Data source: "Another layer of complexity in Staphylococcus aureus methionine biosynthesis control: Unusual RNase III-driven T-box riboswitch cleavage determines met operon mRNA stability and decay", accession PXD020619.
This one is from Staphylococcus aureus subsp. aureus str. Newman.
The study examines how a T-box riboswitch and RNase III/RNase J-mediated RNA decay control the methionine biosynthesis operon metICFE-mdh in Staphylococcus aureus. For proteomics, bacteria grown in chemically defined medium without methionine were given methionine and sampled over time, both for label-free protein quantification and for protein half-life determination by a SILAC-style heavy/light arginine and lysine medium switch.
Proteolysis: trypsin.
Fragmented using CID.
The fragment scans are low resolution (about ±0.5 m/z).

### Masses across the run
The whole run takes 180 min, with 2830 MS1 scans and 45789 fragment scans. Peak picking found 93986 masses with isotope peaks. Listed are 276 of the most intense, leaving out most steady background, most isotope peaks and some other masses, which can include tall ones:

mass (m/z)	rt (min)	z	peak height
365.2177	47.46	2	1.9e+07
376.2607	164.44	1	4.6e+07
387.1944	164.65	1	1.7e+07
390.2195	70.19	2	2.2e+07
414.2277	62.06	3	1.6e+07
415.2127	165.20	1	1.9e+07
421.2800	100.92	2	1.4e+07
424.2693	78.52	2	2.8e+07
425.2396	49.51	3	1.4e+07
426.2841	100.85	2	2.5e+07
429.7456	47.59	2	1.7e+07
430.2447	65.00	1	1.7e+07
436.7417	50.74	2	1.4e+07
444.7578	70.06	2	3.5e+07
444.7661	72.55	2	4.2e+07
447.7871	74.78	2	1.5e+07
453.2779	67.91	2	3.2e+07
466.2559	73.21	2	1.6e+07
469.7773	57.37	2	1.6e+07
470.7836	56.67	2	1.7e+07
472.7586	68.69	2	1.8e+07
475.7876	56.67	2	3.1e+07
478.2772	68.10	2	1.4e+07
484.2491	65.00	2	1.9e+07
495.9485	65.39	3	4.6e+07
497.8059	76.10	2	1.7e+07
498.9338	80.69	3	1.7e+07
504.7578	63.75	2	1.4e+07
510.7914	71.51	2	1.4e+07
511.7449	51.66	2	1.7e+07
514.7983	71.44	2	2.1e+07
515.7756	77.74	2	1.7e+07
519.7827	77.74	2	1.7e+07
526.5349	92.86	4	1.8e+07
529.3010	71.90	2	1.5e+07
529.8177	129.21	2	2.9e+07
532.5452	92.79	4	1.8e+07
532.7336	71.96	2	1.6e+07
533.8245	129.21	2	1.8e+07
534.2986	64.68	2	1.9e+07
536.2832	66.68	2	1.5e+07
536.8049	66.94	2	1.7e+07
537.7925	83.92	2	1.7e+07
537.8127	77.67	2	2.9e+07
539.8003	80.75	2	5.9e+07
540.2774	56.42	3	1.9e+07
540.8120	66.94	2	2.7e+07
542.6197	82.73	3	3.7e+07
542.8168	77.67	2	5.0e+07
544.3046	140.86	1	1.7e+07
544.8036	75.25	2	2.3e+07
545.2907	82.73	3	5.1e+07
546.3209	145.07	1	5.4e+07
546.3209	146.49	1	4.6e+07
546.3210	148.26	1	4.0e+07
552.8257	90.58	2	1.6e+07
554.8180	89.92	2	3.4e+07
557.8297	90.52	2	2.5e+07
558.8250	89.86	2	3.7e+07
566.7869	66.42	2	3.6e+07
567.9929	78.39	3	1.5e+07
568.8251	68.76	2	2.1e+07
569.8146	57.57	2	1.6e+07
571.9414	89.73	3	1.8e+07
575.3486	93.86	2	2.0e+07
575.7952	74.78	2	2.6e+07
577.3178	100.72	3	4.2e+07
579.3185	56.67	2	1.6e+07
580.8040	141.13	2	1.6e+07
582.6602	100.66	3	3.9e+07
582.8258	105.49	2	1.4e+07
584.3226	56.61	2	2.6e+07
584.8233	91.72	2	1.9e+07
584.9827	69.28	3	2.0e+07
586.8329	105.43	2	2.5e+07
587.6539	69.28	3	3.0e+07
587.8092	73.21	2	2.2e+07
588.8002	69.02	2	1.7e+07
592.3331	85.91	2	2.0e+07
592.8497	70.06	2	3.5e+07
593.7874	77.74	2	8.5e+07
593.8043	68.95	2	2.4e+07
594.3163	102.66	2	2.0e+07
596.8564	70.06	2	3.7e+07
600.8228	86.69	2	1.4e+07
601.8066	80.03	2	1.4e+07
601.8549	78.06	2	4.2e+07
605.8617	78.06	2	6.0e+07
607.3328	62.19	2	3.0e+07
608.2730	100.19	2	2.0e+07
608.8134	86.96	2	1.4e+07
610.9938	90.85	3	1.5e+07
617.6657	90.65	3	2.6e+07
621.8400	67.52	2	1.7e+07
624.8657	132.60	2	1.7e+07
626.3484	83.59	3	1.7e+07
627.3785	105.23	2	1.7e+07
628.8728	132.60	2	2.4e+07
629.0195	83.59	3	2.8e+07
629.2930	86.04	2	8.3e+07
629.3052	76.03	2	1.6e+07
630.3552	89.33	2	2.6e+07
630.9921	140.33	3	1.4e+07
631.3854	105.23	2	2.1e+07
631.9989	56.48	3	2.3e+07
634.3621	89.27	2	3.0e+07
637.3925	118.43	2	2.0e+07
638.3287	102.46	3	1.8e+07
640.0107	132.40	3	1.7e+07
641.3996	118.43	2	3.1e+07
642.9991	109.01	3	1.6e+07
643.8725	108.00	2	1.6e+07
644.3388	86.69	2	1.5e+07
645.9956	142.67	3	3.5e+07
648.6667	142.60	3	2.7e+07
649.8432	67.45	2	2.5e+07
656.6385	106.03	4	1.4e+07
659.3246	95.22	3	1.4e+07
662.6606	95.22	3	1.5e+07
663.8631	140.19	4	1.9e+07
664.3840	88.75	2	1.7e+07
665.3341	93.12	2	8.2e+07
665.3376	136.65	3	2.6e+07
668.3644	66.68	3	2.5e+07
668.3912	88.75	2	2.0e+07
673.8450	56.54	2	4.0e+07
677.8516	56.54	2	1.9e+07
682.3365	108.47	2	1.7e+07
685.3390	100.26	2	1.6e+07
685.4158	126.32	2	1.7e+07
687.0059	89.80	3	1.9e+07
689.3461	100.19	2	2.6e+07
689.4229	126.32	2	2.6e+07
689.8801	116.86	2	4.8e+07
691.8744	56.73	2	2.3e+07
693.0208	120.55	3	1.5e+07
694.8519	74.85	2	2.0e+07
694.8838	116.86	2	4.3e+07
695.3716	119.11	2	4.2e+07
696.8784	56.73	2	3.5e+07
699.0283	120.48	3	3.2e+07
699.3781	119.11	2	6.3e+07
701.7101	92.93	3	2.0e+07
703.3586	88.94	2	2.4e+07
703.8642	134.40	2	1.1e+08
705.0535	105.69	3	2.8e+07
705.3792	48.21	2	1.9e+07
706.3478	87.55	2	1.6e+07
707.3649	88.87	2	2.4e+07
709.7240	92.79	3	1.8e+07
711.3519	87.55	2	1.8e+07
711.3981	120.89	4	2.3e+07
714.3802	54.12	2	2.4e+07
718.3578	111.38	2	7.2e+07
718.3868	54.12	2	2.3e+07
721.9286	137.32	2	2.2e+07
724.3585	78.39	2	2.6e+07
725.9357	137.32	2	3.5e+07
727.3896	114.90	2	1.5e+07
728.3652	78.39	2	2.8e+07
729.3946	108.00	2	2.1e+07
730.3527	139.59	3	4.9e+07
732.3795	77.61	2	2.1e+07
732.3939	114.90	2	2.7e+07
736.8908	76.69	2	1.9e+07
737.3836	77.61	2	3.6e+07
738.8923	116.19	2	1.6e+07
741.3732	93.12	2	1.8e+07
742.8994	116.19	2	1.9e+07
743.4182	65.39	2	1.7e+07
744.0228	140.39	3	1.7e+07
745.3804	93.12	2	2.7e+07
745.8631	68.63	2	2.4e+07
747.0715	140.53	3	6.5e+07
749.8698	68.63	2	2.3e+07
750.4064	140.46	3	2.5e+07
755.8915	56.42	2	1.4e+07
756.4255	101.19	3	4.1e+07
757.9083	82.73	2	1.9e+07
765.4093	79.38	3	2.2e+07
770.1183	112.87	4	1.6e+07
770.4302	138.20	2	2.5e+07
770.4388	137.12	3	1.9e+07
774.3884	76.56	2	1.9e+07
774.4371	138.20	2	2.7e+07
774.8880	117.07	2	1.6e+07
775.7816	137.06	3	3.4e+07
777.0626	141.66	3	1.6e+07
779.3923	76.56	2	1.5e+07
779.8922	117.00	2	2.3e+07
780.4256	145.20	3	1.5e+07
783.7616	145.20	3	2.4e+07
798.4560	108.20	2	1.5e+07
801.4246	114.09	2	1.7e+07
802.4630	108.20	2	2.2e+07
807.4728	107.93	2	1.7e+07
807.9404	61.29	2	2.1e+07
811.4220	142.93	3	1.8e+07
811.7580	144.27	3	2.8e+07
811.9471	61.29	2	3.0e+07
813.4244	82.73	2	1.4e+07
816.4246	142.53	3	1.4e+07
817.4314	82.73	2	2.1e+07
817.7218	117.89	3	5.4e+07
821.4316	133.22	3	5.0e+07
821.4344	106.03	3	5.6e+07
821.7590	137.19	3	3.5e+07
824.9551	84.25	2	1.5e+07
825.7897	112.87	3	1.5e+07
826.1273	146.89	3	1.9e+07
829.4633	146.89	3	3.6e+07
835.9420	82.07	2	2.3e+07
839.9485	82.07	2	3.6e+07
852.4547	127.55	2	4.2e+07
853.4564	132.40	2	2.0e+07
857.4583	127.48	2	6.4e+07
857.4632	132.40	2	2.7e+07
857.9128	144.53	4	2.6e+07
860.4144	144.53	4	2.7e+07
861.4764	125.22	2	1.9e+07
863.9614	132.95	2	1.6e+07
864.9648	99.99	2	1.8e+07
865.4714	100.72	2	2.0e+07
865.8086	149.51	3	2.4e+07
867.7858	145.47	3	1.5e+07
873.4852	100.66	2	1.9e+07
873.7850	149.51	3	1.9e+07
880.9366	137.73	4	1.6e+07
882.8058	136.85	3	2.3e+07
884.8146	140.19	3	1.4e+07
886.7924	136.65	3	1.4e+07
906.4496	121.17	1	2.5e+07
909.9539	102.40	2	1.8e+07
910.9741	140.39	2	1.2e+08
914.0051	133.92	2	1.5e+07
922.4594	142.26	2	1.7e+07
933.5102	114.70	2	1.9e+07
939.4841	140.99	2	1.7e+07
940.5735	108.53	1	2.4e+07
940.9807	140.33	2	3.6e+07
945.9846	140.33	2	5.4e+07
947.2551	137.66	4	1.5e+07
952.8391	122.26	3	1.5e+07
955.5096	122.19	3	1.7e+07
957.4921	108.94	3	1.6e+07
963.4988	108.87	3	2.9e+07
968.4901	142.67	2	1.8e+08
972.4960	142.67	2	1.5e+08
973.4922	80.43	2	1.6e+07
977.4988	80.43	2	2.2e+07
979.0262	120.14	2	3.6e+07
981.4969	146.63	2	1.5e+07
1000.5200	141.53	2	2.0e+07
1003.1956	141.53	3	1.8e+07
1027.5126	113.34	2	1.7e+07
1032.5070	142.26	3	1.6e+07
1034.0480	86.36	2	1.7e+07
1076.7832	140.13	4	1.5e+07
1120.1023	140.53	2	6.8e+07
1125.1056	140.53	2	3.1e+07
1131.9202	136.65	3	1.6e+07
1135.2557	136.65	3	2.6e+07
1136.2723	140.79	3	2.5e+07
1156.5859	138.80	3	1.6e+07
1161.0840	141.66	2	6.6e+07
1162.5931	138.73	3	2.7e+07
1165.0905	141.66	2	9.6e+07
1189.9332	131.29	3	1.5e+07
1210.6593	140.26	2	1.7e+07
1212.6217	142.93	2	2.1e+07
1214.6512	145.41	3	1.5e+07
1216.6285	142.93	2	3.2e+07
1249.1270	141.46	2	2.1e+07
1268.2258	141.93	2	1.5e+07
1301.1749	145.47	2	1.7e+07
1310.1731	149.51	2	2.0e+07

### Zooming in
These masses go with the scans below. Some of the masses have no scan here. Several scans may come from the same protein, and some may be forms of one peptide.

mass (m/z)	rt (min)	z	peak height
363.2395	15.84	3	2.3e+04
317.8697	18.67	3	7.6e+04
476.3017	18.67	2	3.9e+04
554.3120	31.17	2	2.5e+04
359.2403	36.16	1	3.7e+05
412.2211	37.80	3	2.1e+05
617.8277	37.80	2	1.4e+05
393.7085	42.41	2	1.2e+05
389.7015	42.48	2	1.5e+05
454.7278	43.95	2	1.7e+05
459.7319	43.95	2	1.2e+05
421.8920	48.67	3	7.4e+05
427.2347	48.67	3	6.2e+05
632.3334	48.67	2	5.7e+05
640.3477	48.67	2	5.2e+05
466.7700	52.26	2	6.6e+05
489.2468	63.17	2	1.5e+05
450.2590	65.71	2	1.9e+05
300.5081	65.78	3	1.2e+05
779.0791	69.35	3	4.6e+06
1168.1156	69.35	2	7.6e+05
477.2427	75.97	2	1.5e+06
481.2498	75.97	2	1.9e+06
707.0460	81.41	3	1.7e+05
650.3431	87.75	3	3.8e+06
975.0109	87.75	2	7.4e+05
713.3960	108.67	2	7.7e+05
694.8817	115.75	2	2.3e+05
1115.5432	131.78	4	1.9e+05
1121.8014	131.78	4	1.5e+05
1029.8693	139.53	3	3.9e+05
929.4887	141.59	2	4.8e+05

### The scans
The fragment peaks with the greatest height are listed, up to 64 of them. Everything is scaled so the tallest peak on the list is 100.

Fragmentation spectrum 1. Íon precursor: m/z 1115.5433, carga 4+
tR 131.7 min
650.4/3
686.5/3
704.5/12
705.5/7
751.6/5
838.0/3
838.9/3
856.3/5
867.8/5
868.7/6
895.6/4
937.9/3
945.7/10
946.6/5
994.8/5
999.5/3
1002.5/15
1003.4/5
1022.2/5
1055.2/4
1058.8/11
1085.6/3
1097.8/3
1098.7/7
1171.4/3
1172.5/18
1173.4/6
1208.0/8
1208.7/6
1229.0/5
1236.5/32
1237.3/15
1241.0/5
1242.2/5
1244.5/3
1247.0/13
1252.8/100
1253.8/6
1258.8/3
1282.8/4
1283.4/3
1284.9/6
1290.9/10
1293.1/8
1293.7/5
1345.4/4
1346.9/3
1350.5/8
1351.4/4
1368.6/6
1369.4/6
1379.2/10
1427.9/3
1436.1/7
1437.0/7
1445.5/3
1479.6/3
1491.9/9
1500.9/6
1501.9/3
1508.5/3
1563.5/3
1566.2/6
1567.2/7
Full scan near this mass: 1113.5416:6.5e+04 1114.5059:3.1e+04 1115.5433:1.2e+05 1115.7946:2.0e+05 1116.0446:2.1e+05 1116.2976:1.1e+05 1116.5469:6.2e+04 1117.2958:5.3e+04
Annotated peaks:
- y5, 650.4
- y16 2+, 945.7
- y17 2+ +L, 1002.5
- y21 2+, 1208.0
- y22 2+ +G, 1236.5
- y25 2+ +GDL, 1379.2
- y27 2+ +EN, 1500.9
- y28 2+ +M, 1566.2
- y34 3+, 1252.8
- b6, 704.5
- b20 2+, 1058.8
- y27-H2O 2+, 1491.9
- y20 2+ or b22 2+, 1172.5
- y34-H2O 3+ or y34-NH3 3+, 1247.0
- b6 iso1, 705.5
Likeliest peptide: GKEIYIPLNNDAMENGDLGAINLLTN[+0.9840]SDVDQYTDTPSYKR
Match probability: 65%
Also possible: GKEIYIPLNNDAMENGDLGAIN[+0.9840]LLTNSDVDQYTDTPSYKR 5%; GKEIYIPLNNDAMENGDLGAINLLTNSDVDQ[+0.9840]YTDTPSYKR 5%
These differ only in where the modification sits.
From: Putative formate dehydrogenase SAV2309 (SAV2309, Q931G2) (or a close relative), if the peptide is right

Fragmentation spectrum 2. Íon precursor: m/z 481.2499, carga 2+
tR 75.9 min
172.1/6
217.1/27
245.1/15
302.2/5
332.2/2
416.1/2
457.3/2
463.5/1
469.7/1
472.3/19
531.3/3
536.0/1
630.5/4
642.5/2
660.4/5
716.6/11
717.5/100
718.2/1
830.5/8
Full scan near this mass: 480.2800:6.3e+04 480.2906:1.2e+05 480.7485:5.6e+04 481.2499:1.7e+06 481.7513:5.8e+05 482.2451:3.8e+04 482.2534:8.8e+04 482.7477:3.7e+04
Annotated peaks:
- y2 +FK[+8.0142], 302.2
- y4 +ND, 531.3
- y5 +V, 630.5
- y6 +S, 717.5
- y7 +I, 830.5
- b2 +MI, 245.1
- b3 +S, 332.2
- b6 +VND, 660.4
- a2, 217.1
- p-H2O 2+, 472.3
Likeliest peptide: MISVNDFK[+8.0142]
Match probability: 99%
From: Elongation factor P (efp, A6QH73)

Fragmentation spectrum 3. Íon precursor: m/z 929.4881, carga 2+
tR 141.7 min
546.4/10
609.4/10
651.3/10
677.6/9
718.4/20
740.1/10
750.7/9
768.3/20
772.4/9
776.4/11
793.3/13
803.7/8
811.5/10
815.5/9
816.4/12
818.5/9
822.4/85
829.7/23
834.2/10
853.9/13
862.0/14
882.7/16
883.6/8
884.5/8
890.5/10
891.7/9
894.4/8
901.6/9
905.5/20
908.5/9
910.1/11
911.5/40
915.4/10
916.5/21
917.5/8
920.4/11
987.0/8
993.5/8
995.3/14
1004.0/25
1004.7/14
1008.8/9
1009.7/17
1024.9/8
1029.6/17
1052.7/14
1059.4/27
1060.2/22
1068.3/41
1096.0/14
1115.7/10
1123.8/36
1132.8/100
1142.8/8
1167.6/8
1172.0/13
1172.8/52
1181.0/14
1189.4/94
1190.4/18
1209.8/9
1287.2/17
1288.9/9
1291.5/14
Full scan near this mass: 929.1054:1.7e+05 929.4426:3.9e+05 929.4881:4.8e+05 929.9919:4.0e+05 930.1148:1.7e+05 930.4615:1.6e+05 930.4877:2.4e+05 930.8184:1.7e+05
Annotated peaks:
- y5, 609.4
- y6 +Y, 772.4
- y8 +SG, 916.5
- y10 +IL, 1142.8
- y14 2+, 822.4
- b7-H2O or y7-H2O, 811.5
- b7 or y7, 829.7
- y9 or b9, 1029.6
- y8 iso1, 917.5
Likeliest peptide: TLPFEQILSGYAEVYK
Match probability: 90%
From: 3-dehydroquinate synthase (aroB, A6QH16)

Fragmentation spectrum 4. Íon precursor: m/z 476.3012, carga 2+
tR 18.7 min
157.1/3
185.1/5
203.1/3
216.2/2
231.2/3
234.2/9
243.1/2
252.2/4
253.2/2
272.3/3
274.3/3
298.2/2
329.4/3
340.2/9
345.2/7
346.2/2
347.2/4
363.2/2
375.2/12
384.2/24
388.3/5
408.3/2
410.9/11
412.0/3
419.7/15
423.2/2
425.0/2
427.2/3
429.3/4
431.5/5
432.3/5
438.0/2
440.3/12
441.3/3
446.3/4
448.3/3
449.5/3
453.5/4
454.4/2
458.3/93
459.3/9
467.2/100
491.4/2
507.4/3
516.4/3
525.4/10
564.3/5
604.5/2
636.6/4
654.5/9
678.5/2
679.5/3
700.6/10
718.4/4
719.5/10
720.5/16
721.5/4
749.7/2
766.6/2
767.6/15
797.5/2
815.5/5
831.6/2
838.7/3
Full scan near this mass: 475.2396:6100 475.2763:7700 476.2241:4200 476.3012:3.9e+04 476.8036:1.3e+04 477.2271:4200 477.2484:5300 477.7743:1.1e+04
Annotated peaks:
- y2 +PK[+8.0142], 252.2
- y3 +K[+8.0142], 388.3
- y4 +H, 525.4
- y5 +E, 654.5
- y6 +L, 767.6
- y6 2+, 384.2
- y7 +A, 838.7
- y7 2+, 419.7
- b2 +LA, 185.1
- b3 +L, 298.2
- b4 +E, 427.2
- b5 +H, 564.3
- b6 +K[+8.0142], 700.6
- b7 +P, 797.5
- y2-H2O, 234.2
- y7-H2O 2+, 410.9
- a2, 157.1
- p-H2O 2+, 467.2
Likeliest peptide: LALEHK[+8.0142]PK[+8.0142]
Match probability: 99%
From: Serine hydroxymethyltransferase (glyA, A6QIV7)

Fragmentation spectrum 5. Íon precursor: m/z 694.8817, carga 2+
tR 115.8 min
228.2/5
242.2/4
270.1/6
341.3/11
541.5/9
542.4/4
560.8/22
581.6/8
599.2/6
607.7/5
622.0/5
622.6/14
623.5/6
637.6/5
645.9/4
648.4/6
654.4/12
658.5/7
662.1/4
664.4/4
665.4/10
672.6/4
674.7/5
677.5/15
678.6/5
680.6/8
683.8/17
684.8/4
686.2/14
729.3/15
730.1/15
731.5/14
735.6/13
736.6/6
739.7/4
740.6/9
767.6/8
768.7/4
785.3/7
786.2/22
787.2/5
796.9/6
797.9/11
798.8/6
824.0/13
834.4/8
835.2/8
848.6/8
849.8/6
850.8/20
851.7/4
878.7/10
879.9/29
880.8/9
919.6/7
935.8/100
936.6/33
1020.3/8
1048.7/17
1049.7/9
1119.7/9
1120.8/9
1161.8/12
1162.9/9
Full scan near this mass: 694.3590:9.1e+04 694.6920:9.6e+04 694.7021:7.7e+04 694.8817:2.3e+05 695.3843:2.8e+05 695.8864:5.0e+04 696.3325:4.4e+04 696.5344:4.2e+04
Annotated peaks:
- y5, 622.6
- y6 +I, 735.6
- y7 +L, 848.6
- y8 +A, 919.6
- y9 +E, 1048.7
- y10 +A, 1119.7
- b2 +[+57.0215]-VL, 270.1
- b3 +A, 341.3
- b5 +EA, 541.5
- b6 +L, 654.4
- b7 +I, 767.6
- a2, 242.2
- a7, 739.7
- p-H2O 2+, 686.2
- y5 iso1, 623.5
- y6 iso1, 736.6
- b7 iso1, 768.7
Likeliest peptide: [+57.0215]-VLAEALINEGFR
Match probability: 70%
From: Serine hydroxymethyltransferase (glyA, A6QIV7), if the peptide is right

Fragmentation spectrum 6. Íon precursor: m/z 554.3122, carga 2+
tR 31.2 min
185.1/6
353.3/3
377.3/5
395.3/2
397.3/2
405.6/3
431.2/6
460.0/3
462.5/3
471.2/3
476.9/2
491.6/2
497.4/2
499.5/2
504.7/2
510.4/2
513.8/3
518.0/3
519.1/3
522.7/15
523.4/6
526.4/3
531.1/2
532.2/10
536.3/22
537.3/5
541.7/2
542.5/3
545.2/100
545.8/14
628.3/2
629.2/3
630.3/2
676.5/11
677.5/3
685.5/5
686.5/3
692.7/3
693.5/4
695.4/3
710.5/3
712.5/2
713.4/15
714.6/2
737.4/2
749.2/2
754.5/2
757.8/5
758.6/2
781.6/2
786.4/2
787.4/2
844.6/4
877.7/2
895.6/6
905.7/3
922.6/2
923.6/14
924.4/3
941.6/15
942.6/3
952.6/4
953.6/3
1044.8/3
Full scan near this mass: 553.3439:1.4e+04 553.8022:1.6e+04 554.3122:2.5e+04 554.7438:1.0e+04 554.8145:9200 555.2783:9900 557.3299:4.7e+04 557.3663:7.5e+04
Annotated peaks:
- y1 +R[+10.0083], 185.1
- y3 +PL, 395.3
- y8, 844.6
- y9 +P, 941.6
- b7, 713.4
- b9 +PL, 923.6
- y3-H2O, 377.3
- b6-H2O, 532.2
- b7-H2O, 695.4
- a7, 685.5
- a9, 895.6
- p-H2O 2+, 545.2
- b7 iso1, 714.6
- b9 iso1, 924.4
- y9 iso1, 942.6
Likeliest peptide: R[+10.0083]PGTGAYPLR[+10.0083]
Match probability: 99%
From: Putative formate dehydrogenase SAV2309 (SAV2309, Q931G2) (or a close relative)

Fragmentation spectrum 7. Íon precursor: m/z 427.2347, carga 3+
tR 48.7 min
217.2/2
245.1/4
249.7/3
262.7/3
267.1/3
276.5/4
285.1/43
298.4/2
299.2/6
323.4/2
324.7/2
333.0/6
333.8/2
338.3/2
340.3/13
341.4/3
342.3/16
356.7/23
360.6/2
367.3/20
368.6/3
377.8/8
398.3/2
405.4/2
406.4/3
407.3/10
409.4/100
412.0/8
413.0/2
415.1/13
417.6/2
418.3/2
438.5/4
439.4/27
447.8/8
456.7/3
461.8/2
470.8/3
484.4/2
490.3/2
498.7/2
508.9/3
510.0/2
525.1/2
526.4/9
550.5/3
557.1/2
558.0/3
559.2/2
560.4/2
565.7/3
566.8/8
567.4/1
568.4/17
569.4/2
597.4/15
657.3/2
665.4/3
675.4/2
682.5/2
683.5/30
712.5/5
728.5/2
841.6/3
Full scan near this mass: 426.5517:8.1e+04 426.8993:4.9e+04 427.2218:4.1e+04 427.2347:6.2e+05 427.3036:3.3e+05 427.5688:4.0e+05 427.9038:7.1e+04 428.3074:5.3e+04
Annotated peaks:
- y3 +NAK[+8.0142], 340.3
- y4 +V, 439.4
- y5 +E, 568.4
- y5 2+, 285.1
- y6 +D, 683.5
- y6 2+, 342.3
- y7 2+ +A, 377.8
- y10 2+ +K[+8.0142]EI, 566.8
- b4, 526.4
- b5 +A, 597.4
- b5 2+, 299.2
- b6 +D, 712.5
- b6 2+, 356.7
- b7 +E, 841.6
- y6-H2O, 665.4
- y5 iso1, 569.4
Likeliest peptide: FK[+8.0142]EIADEVNAK[+8.0142]
Match probability: 99%
From: Serine hydroxymethyltransferase (glyA, A6QIV7)

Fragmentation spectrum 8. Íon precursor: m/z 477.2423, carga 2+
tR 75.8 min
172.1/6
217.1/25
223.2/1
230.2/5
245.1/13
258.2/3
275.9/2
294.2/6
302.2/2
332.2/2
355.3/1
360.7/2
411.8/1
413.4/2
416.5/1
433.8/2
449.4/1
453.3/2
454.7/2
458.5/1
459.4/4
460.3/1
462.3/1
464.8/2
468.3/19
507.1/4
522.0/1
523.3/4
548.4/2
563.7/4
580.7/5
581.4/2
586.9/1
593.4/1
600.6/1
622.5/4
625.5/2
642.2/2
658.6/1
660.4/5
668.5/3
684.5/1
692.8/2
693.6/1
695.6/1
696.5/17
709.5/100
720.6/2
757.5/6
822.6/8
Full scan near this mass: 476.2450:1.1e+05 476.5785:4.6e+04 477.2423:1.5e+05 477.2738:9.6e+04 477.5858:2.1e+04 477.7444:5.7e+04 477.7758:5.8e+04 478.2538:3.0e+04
Against scan 2, the neutral mass is about 8.02 Da lighter. Recurring here: that scan's b2 and b6. Shifted by that mass: that scan's y2 to 294.2, y4 to 523.3, y5 to 622.5, y6 to 709.5, y7 to 822.6.
Annotated peaks:
- y2 +FK, 294.2
- y4 +ND, 523.3
- y5 +V, 622.5
- y6 +S, 709.5
- y7 +I, 822.6
- b2 +MI, 245.1
- b6, 660.4
- a2, 217.1
- p-H2O 2+, 468.3
Likeliest peptide: MISVNDFK
Match probability: 98%
From: Elongation factor P (efp, A6QH73)

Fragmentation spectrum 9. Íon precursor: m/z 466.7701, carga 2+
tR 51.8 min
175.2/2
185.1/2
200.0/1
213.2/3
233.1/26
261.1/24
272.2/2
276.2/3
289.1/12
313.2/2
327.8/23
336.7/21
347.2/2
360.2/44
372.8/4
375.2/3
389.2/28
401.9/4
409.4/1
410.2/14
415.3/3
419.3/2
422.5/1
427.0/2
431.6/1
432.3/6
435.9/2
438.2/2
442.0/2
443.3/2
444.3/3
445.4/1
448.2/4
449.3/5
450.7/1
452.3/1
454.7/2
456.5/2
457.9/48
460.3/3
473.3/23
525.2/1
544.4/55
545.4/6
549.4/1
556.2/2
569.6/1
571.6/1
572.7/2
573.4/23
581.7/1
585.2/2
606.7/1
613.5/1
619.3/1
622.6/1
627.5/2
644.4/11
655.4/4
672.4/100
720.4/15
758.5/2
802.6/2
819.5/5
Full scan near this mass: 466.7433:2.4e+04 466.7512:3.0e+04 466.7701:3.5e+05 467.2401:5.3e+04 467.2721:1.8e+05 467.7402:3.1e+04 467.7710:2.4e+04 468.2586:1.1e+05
Annotated peaks:
- y2 +NR, 289.1
- y3 +A, 360.2
- y4 +I, 473.3
- y5 +A, 544.4
- y6 +Q, 672.4
- y6 2+, 336.7
- y7 +F, 819.5
- y7 2+, 410.2
- b2 +IF, 261.1
- b3 +Q, 389.2
- b4 +A, 460.3
- b5 +I, 573.4
- b6 +A, 644.4
- y6-NH3, 655.4
- b4-NH3, 443.3
- a2, 233.1
- a4, 432.3
- p-H2O 2+, 457.9
Likeliest peptide: IFQAIANR
Match probability: 99%
From: Putative formate dehydrogenase SAV2309 (SAV2309, Q931G2) (or a close relative)

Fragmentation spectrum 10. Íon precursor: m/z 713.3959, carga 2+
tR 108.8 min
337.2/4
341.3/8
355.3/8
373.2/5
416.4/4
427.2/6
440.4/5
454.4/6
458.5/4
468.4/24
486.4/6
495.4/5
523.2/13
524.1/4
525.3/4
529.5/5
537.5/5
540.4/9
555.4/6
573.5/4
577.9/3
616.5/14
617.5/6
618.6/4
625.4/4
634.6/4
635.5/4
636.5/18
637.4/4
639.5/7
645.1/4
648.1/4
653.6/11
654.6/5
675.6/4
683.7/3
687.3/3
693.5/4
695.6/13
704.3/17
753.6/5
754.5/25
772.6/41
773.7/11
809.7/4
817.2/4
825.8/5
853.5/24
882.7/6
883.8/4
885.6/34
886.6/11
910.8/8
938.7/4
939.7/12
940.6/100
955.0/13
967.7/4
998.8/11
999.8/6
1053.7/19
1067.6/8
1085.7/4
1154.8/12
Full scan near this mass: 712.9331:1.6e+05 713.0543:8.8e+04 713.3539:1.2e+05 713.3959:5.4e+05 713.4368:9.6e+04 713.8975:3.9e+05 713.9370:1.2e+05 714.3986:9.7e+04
Annotated peaks:
- y2 +WK[+8.0142], 341.3
- y3 +I, 454.4
- y4 +A, 525.3
- y5 +N, 639.5
- y6 +D, 754.5
- y7 +V, 853.5
- y8 +S, 940.6
- y9 +I, 1053.7
- y10 +T, 1154.8
- y10 2+, 577.9
- y11 2+ +L, 634.6
- b4, 373.2
- b5 +I, 486.4
- b6 +S, 573.5
- b11, 1085.7
- b4-H2O, 355.3
- b5-H2O, 468.4
- b6-H2O, 555.4
- b11-H2O, 1067.6
- a5, 458.5
- p-H2O 2+, 704.3
Likeliest peptide: TGLTISVDNAIWK[+8.0142]
Match probability: 99%
From: Elongation factor P (efp, A6QH73)

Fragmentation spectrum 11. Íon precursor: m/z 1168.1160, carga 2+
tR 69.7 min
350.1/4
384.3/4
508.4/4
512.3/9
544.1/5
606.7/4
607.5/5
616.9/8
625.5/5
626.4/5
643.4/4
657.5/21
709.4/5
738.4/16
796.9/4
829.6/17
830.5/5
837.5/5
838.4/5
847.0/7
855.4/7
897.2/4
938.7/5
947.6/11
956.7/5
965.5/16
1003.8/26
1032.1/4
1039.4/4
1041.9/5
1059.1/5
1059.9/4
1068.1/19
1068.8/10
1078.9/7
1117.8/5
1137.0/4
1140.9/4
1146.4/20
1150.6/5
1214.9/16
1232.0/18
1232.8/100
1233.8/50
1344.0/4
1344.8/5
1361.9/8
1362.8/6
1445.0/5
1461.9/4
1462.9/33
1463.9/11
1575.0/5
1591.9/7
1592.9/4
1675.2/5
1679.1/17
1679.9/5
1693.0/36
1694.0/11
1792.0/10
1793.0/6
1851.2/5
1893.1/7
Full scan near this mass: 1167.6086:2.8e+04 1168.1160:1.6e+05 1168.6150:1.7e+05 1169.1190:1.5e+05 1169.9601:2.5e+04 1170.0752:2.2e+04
Annotated peaks:
- y4, 384.3
- y7 +TAT, 657.5
- y9 +GD, 829.6
- y10 +K[+8.0142], 965.5
- y11 +I, 1078.9
- y13 +PG, 1232.8
- y13 2+, 616.9
- y14 +E, 1361.9
- y15 +T, 1462.9
- y16 +E, 1591.9
- y17 +T, 1693.0
- y17 2+, 847.0
- y18 +V, 1792.0
- y19 +T, 1893.1
- y20 2+ +L, 1003.8
- y21 2+ +E, 1068.1
- b6, 643.4
- b16, 1679.1
- b18 +TA, 1851.2
- y13-H2O, 1214.9
- y14-NH3, 1344.8
- y15-H2O, 1445.0
- y16-NH3, 1575.0
- y21-H2O 2+, 1059.1
- b6-H2O, 625.5
- b9-H2O, 956.7
- y9 iso1, 830.5
- y13 iso1, 1233.8
- y14 iso1, 1362.8
- y15 iso1, 1463.9
- y16 iso1, 1592.9
- b16 iso1, 1679.9
- y17 iso1, 1694.0
- y18 iso1, 1793.0
Likeliest peptide: TVELTVTETEPGIK[+8.0142]GDTATGATK[+8.0142]
Match probability: 99%
From: Elongation factor P (efp, A6QH73)

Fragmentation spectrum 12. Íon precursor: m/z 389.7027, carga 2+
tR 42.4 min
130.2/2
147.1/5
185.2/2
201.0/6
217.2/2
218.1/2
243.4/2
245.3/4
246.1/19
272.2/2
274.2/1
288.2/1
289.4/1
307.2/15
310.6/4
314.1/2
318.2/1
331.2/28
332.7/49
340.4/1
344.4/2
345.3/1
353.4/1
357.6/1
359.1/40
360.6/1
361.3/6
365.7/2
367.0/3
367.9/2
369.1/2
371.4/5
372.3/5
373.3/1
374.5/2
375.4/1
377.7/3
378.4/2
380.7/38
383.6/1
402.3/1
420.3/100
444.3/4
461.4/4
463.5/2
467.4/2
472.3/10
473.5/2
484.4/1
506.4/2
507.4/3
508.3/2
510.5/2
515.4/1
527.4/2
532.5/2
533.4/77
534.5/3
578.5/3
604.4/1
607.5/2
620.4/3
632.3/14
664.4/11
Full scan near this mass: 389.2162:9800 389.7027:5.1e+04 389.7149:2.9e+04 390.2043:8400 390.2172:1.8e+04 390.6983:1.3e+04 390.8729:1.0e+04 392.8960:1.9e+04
Annotated peaks:
- y1 +K, 147.1
- y2 +C[+57.0215], 307.2
- y3 +L, 420.3
- y4 +I, 533.4
- y5 +M, 664.4
- y5 2+, 332.7
- y6 2+ +G, 361.3
- b3 +GGM, 246.1
- b4 +I, 359.1
- b5 +L, 472.3
- b6 +C[+57.0215], 632.3
- a3, 218.1
- a4, 331.2
- a5, 444.3
- p-H2O 2+, 380.7
- b5 iso1, 473.5
- y4 iso1, 534.5
Likeliest peptide: GGMILC[+57.0215]K
Match probability: 99%
From: Serine hydroxymethyltransferase (glyA, A6QIV7)

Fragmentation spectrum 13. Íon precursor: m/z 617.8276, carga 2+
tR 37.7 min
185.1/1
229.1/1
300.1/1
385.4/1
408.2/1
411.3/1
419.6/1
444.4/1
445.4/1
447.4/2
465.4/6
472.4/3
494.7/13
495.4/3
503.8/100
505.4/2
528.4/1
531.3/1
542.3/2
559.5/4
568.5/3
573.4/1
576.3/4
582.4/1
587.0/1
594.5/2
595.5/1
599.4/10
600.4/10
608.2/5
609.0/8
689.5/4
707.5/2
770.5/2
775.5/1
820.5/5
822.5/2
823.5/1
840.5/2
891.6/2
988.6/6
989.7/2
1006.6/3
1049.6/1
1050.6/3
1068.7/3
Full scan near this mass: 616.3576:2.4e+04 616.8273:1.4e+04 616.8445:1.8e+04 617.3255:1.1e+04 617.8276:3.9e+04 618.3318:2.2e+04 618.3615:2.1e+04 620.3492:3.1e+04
Annotated peaks:
- y3 +NR[+10.0083]R[+10.0083], 465.4
- y8, 1006.6
- y8 2+, 503.8
- y9 2+ +E, 568.5
- b9, 1050.6
- y4-H2O, 576.3
- y5-H2O, 689.5
- y6-H2O, 820.5
- y7-H2O, 891.6
- y8-H2O, 988.6
- y8-H2O 2+, 494.7
- y9-H2O 2+, 559.5
- p-H2O 2+, 609.0
Likeliest peptide: VEPAMIENR[+10.0083]R[+10.0083]
Match probability: 99%
From: Elongation factor P (efp, A6QH73)

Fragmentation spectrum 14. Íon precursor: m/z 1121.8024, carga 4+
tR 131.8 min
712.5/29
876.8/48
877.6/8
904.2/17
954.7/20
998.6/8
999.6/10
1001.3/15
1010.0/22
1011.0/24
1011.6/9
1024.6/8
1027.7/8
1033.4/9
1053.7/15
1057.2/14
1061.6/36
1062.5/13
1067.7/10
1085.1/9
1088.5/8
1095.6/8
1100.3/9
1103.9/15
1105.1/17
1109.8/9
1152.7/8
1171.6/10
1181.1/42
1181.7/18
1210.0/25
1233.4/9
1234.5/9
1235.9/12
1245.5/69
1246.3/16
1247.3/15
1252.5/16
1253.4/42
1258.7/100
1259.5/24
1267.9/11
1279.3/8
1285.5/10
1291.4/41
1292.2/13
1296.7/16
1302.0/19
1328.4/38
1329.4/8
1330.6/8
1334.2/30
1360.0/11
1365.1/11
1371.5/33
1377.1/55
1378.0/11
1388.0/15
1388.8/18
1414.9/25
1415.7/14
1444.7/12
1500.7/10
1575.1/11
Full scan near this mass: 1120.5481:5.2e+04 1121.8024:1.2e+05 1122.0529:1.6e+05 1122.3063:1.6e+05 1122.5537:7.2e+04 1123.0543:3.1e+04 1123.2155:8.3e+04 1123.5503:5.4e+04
Annotated peaks:
- y17 2+, 1011.0
- y18 2+ +L, 1067.7
- y20 2+ +IN, 1181.1
- y22 2+ +GA, 1245.5
- y23 2+ +L, 1302.0
- y26 2+ +NGD, 1444.7
- y28 2+ +ME, 1575.1
- b6, 712.5
- b18 2+, 998.6
- b20-H2O 2+, 1053.7
- y34 3+ or y10-H2O, 1258.7
Likeliest peptide: GK[+8.0142]EIYIPLNNDAMENGDLGAINLLTNSDVDQYTDTPSYK[+8.0142]R[+10.0083]
Match probability: 90%
From: Putative formate dehydrogenase SAV2309 (SAV2309, Q931G2) (or a close relative)

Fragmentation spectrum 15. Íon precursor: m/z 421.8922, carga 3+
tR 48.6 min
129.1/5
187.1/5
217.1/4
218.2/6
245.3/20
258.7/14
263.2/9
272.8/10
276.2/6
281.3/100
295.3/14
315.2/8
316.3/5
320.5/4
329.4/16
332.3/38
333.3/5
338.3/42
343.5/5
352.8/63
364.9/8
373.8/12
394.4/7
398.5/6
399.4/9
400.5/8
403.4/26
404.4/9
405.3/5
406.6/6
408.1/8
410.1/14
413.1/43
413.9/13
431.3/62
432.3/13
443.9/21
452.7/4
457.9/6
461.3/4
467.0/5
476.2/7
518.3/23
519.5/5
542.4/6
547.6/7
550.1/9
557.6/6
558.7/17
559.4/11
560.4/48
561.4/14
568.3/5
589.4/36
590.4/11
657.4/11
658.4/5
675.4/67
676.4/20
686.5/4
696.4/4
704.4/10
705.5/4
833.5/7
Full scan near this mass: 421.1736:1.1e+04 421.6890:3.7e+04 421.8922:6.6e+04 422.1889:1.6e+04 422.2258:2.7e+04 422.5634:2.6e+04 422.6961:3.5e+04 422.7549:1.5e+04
Annotated peaks:
- y2 +AK, 218.2
- y3 +N, 332.3
- y4 +V, 431.3
- y5 +E, 560.4
- y6 +D, 675.4
- y6 2+, 338.3
- y7 2+ +A, 373.8
- y10 2+ +KEI, 558.7
- b2 +FK, 276.2
- b4 +EI, 518.3
- b5 +A, 589.4
- b5 2+, 295.3
- b6 +D, 704.4
- b6 2+, 352.8
- b7 +E, 833.5
- b8 2+ +V, 467.0
- y3-NH3, 315.2
- y5-H2O, 542.4
- y6-H2O, 657.4
- y6-H2O 2+, 329.4
- y4 iso1, 432.3
- b4 iso1, 519.5
- y5 iso1, 561.4
- b5 iso1, 590.4
- y6 iso1, 676.4
- b6 iso1, 705.5
Likeliest peptide: FKEIADEVNAK
Match probability: 99%
From: Serine hydroxymethyltransferase (glyA, A6QIV7)

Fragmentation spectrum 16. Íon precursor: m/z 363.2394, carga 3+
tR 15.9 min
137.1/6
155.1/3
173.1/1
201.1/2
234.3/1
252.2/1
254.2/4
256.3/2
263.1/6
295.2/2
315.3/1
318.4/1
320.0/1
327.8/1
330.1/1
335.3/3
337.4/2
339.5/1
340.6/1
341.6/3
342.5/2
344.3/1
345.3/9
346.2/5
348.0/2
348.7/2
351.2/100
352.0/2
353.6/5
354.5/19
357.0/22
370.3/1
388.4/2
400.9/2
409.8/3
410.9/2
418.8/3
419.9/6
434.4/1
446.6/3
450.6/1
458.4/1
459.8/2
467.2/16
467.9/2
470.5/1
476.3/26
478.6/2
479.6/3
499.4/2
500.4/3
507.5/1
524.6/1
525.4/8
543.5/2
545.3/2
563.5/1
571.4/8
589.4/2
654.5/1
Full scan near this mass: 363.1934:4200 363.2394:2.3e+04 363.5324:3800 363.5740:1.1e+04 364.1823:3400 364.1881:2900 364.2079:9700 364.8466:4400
Compared with scan 4, the neutral mass is about 136.11 Da heavier. Shared peaks include that scan's y3, y4 and y7 2+.
Annotated peaks:
- y1 +K[+8.0142], 155.1
- y3 +K[+8.0142]P, 388.4
- y4 +H, 525.4
- y7 2+ +ALE, 419.9
- y8 2+ +L, 476.3
- b7 2+, 418.8
- y1-H2O, 137.1
- b8 2+ or y8-H2O 2+, 467.2
Likeliest peptide: K[+8.0142]LALEHK[+8.0142]PK[+8.0142]
Match probability: 99%
From: Serine hydroxymethyltransferase (glyA, A6QIV7)

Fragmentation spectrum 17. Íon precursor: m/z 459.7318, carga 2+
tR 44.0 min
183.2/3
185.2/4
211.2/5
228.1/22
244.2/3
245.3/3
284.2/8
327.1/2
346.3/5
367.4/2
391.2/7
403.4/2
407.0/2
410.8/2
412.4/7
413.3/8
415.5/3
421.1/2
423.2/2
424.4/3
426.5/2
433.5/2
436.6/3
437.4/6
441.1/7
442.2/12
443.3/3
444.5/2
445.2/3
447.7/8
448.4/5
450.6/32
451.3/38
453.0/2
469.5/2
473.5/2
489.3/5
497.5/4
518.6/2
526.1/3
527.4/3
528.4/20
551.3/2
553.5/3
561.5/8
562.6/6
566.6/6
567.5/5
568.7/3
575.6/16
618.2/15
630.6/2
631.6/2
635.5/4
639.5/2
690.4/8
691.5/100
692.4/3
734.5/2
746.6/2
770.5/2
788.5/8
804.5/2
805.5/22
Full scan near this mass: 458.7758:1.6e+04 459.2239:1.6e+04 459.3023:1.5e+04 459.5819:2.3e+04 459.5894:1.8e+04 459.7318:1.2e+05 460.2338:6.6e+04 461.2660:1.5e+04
Annotated peaks:
- y1 +R[+10.0083], 185.2
- y2 +V, 284.2
- y3 +E, 413.3
- y4 +D, 528.4
- y5 +Y, 691.5
- y6 +N, 805.5
- b2 +IN, 228.1
- b3 +Y, 391.2
- b5 +DE, 635.5
- b6 +V, 734.5
- b2-NH3, 211.2
- b4-NH3, 489.3
- b5-NH3, 618.2
- p-H2O 2+, 450.6
- y5 iso1, 692.4
Likeliest peptide: INYDEVR[+10.0083]
Match probability: 99%
From: Serine hydroxymethyltransferase (glyA, A6QIV7)

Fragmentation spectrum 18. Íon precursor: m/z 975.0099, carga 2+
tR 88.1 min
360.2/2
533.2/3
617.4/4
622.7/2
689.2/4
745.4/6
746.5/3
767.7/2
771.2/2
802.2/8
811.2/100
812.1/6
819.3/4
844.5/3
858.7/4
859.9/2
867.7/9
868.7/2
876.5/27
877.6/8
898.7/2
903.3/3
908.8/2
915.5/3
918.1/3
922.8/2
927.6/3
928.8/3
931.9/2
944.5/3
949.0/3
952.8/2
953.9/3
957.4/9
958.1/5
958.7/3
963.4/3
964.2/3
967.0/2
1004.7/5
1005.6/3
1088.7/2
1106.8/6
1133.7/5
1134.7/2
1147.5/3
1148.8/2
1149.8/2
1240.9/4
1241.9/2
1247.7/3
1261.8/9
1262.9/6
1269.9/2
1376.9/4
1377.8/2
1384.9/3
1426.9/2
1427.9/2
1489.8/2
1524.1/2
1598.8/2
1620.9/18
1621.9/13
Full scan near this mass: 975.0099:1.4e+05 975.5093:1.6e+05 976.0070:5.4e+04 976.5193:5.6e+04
Annotated peaks:
- y8, 876.5
- y9 +K, 1004.7
- y10 +E, 1133.7
- y11 +Q, 1261.8
- y12 +D, 1376.9
- y14 +PF, 1620.9
- y14 2+, 811.2
- y15 2+ +I, 867.7
- y16 2+ +T, 918.1
- y14-H2O 2+, 802.2
- b8-H2O, 927.6
- y8 iso1, 877.6
- y9 iso1, 1005.6
- y10 iso1, 1134.7
- y11 iso1, 1262.9
- y12 iso1, 1377.8
- y14 iso1, 1621.9
Likeliest peptide: NTIPFDQEKPFVTSGIR
Match probability: 99%
From: Serine hydroxymethyltransferase (glyA, A6QIV7)

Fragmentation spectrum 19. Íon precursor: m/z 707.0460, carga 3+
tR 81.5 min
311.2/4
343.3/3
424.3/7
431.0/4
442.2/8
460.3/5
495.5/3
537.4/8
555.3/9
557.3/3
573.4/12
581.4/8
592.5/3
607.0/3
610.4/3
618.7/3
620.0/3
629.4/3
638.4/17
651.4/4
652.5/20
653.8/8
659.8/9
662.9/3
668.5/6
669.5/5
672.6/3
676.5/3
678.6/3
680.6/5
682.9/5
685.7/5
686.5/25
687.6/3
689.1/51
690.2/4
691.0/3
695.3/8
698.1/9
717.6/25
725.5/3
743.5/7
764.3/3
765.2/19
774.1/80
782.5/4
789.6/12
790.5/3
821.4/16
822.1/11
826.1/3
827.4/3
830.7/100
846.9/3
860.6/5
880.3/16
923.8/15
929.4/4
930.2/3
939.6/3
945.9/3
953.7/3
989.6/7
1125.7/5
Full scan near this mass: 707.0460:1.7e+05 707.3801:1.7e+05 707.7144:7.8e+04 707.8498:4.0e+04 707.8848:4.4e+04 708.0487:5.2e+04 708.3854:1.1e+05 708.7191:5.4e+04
Annotated peaks:
- y5, 555.3
- y6 +P, 652.5
- y7 +H, 789.6
- y8 +A, 860.6
- y9 +E, 989.6
- y12 2+ +NTA, 638.4
- y13 2+ +T, 689.1
- y14 2+ +G, 717.6
- y15 2+ +I, 774.1
- y16 2+ +L, 830.7
- y18 2+ +SV, 923.8
- y19 3+ +M, 659.8
- b5, 460.3
- b6 +L, 573.4
- b7 +I, 686.5
- b8 +G, 743.5
- y5-H2O, 537.4
- y15-H2O 2+, 765.2
- b5-H2O, 442.2
- b7-H2O, 668.5
- y17 2+ or b18-H2O 2+, 880.3
- b7 iso1, 687.6
- y7 iso1, 790.5
Likeliest peptide: AAMSVLIGTNTAEAHPVIASR[+10.0083]
Match probability: 99%
From: Putative formate dehydrogenase SAV2309 (SAV2309, Q931G2) (or a close relative)

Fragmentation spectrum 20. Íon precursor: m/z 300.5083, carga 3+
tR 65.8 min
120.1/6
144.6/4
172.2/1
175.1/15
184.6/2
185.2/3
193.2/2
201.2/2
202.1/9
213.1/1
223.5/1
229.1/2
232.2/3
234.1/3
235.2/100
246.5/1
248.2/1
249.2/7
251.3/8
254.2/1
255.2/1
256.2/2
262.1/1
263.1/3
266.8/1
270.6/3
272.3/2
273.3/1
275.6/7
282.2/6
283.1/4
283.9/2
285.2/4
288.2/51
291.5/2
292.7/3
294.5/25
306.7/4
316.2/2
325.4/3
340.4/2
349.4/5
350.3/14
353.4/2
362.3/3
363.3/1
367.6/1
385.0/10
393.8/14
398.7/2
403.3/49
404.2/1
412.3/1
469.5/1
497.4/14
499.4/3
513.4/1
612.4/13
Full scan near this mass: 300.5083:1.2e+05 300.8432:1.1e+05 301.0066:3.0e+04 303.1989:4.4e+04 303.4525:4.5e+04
Annotated peaks:
- y1 +R, 175.1
- y2 +I, 288.2
- y3 +D, 403.3
- y3 2+, 202.1
- y5 2+ +VF, 325.4
- y6 2+ +H, 393.8
- b2 +IH, 251.3
- b3 +V, 350.3
- b4 +F, 497.4
- b4 2+, 249.2
- b5 +D, 612.4
- b5 2+, 306.7
- y6-H2O 2+, 385.0
- p-H2O 3+, 294.5
- F immonium, 120.1
- y3 iso1, 404.2
Likeliest peptide: IHVFDIR
Match probability: 99%
From: Putative formate dehydrogenase SAV2309 (SAV2309, Q931G2) (or a close relative)

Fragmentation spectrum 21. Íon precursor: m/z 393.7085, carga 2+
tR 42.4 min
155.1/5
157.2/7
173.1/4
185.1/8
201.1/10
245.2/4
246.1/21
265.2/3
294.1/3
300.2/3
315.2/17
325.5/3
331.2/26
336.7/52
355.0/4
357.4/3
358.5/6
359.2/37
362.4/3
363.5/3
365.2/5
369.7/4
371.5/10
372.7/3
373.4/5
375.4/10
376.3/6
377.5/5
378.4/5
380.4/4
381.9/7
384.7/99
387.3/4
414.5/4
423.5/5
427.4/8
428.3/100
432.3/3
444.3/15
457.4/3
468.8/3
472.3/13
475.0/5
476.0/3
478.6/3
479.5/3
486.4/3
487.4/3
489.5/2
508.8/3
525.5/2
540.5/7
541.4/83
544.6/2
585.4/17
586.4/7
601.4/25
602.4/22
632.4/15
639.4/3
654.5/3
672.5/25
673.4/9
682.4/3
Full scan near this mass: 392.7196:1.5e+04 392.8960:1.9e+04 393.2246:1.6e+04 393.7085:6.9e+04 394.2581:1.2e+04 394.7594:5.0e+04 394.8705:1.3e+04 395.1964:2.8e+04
Compared with scan 12, the neutral mass is about 8.01 Da heavier. Shared peaks include scan 12's b3, b4, b5 and b6. Moved by the same mass: scan 12's y1 to 155.1, y2 to 315.2, y3 to 428.3, y4 to 541.4, y5 to 672.5.
Annotated peaks:
- y1 +K[+8.0142], 155.1
- y2 +C[+57.0215], 315.2
- y3 +L, 428.3
- y4 +I, 541.4
- y5 +M, 672.5
- y5 2+, 336.7
- b3 +GGM, 246.1
- b4 +I, 359.2
- b5 +L, 472.3
- b6 +C[+57.0215], 632.4
- a5, 444.3
- p-H2O 2+, 384.7
- y5 iso1, 673.4
Likeliest peptide: GGMILC[+57.0215]K[+8.0142]
Match probability: 99%
From: Serine hydroxymethyltransferase (glyA, A6QIV7)

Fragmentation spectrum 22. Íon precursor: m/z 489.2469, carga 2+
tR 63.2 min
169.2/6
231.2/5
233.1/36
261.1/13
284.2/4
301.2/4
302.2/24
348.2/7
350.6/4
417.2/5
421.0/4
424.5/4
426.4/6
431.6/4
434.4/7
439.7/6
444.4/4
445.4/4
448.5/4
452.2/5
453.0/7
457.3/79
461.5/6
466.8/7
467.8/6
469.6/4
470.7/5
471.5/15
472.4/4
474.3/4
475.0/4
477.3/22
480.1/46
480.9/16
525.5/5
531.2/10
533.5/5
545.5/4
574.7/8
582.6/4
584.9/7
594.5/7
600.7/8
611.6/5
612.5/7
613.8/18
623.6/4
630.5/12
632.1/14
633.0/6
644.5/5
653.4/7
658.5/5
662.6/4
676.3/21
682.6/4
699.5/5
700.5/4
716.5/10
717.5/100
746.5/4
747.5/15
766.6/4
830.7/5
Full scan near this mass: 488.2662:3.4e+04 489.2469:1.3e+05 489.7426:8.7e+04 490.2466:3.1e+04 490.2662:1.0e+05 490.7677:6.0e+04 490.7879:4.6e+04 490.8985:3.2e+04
Against scan 2, the neutral mass is about 15.99 Da heavier. Shared peaks include that scan's y2, y4, y5 and y6. Shifted by that mass: scan 2's b2 to 261.1, b3 to 348.2, b6 to 676.3.
Annotated peaks:
- y2 +FK[+8.0142], 302.2
- y3 +D, 417.2
- y4 +N, 531.2
- y5 +V, 630.5
- y6 +S, 717.5
- b2 +M[+15.9949]I, 261.1
- b3 +S, 348.2
- b6 +VND, 676.3
- a2, 233.1
- p-H2O 2+, 480.1
Likeliest peptide: M[+15.9949]ISVNDFK[+8.0142]
Match probability: 99%
From: Elongation factor P (efp, A6QH73)

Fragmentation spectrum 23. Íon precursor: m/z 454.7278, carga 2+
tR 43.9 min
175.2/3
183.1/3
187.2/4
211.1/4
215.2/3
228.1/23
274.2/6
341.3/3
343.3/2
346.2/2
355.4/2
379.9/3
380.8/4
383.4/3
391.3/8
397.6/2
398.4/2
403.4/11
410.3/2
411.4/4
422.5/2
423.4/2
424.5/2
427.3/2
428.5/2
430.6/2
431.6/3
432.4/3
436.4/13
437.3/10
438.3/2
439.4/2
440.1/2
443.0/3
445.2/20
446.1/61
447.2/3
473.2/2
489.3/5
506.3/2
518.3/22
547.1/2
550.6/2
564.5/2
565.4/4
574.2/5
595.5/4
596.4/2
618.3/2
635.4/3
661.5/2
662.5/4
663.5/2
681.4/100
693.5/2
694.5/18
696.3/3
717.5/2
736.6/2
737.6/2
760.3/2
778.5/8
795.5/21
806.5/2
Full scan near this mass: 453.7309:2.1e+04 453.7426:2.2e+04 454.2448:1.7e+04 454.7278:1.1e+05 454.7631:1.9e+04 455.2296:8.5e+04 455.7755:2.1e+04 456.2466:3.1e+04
Against scan 17, the neutral mass is about 10.01 Da lighter. Recurring here: that scan's b2, b3 and b5. Moved by the same mass: scan 17's y1 to 175.2, y2 to 274.2, y3 to 403.4, y4 to 518.3, y5 to 681.4.
Annotated peaks:
- y1 +R, 175.2
- y2 +V, 274.2
- y3 +E, 403.4
- y4 +D, 518.3
- y5 +Y, 681.4
- y5 2+, 341.3
- y6 +N, 795.5
- b2 +IN, 228.1
- b3 +Y, 391.3
- b5 +DE, 635.4
- y6-NH3, 778.5
- b2-NH3, 211.1
- b4-NH3, 489.3
- p-H2O 2+, 446.1
Likeliest peptide: INYDEVR
Match probability: 99%
From: Serine hydroxymethyltransferase (glyA, A6QIV7)

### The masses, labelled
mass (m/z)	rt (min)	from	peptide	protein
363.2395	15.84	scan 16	K[+8.0142]LALEHK[+8.0142]PK[+8.0142]	glyA
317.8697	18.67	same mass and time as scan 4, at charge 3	LALEHK[+8.0142]PK[+8.0142]	glyA
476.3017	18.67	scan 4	LALEHK[+8.0142]PK[+8.0142]	glyA
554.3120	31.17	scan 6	R[+10.0083]PGTGAYPLR[+10.0083]	SAV2309 (or a close relative)
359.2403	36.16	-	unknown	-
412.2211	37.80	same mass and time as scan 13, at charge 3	VEPAMIENR[+10.0083]R[+10.0083]	efp
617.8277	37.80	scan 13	VEPAMIENR[+10.0083]R[+10.0083]	efp
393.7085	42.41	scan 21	GGMILC[+57.0215]K[+8.0142]	glyA
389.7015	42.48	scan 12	GGMILC[+57.0215]K	glyA
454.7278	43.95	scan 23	INYDEVR	glyA
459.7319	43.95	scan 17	INYDEVR[+10.0083]	glyA
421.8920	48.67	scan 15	FKEIADEVNAK	glyA
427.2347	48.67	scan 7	FK[+8.0142]EIADEVNAK[+8.0142]	glyA
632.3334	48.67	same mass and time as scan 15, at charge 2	FKEIADEVNAK	glyA
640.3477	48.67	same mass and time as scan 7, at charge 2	FK[+8.0142]EIADEVNAK[+8.0142]	glyA
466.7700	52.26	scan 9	IFQAIANR	SAV2309 (or a close relative)
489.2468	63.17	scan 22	M[+15.9949]ISVNDFK[+8.0142]	efp
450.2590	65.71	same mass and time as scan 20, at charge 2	IHVFDIR	SAV2309 (or a close relative)
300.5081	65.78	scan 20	IHVFDIR	SAV2309 (or a close relative)
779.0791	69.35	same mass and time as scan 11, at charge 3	TVELTVTETEPGIK[+8.0142]GDTATGATK[+8.0142]	efp
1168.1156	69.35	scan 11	TVELTVTETEPGIK[+8.0142]GDTATGATK[+8.0142]	efp
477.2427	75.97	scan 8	MISVNDFK	efp
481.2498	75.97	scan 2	MISVNDFK[+8.0142]	efp
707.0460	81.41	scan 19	AAMSVLIGTNTAEAHPVIASR[+10.0083]	SAV2309 (or a close relative)
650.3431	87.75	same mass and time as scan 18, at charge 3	NTIPFDQEKPFVTSGIR	glyA
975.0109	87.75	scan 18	NTIPFDQEKPFVTSGIR	glyA
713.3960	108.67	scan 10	TGLTISVDNAIWK[+8.0142]	efp
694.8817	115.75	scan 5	[+57.0215]-VLAEALINEGFR (uncertain)	glyA, if the peptide is right
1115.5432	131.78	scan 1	GKEIYIPLNNDAMENGDLGAINLLTN[+0.9840]SDVDQYTDTPSYKR (uncertain)	SAV2309 (or a close relative), if the peptide is right
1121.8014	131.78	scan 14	GK[+8.0142]EIYIPLNNDAMENGDLGAINLLTNSDVDQYTDTPSYK[+8.0142]R[+10.0083]	SAV2309 (or a close relative)
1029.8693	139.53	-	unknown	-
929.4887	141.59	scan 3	TLPFEQILSGYAEVYK	aroB

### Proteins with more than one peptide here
- Scans 2, 8, 10, 11, 13 and 22: 4 peptides of Elongation factor P (efp, A6QH73). These scans cover residues 1-21, 60-69 and 128-150 of its 185 residues.
- Scans 4, 7, 12, 15, 16, 17, 18, 21 and 23: 6 peptides of Serine hydroxymethyltransferase (glyA, A6QIV7). These scans cover residues 150-165, 183-193, 233-239 and 342-358 of its 412 residues. Scan 5 may belong here too.
- Scans 6, 9, 14, 19 and 20: 5 peptides of Putative formate dehydrogenase SAV2309 (SAV2309, Q931G2). These scans cover residues 417-437, 449-455, 575-584, 731-738 and 892-931 of its 984 residues. Each could also come from a close relative. Scan 1 may belong here too.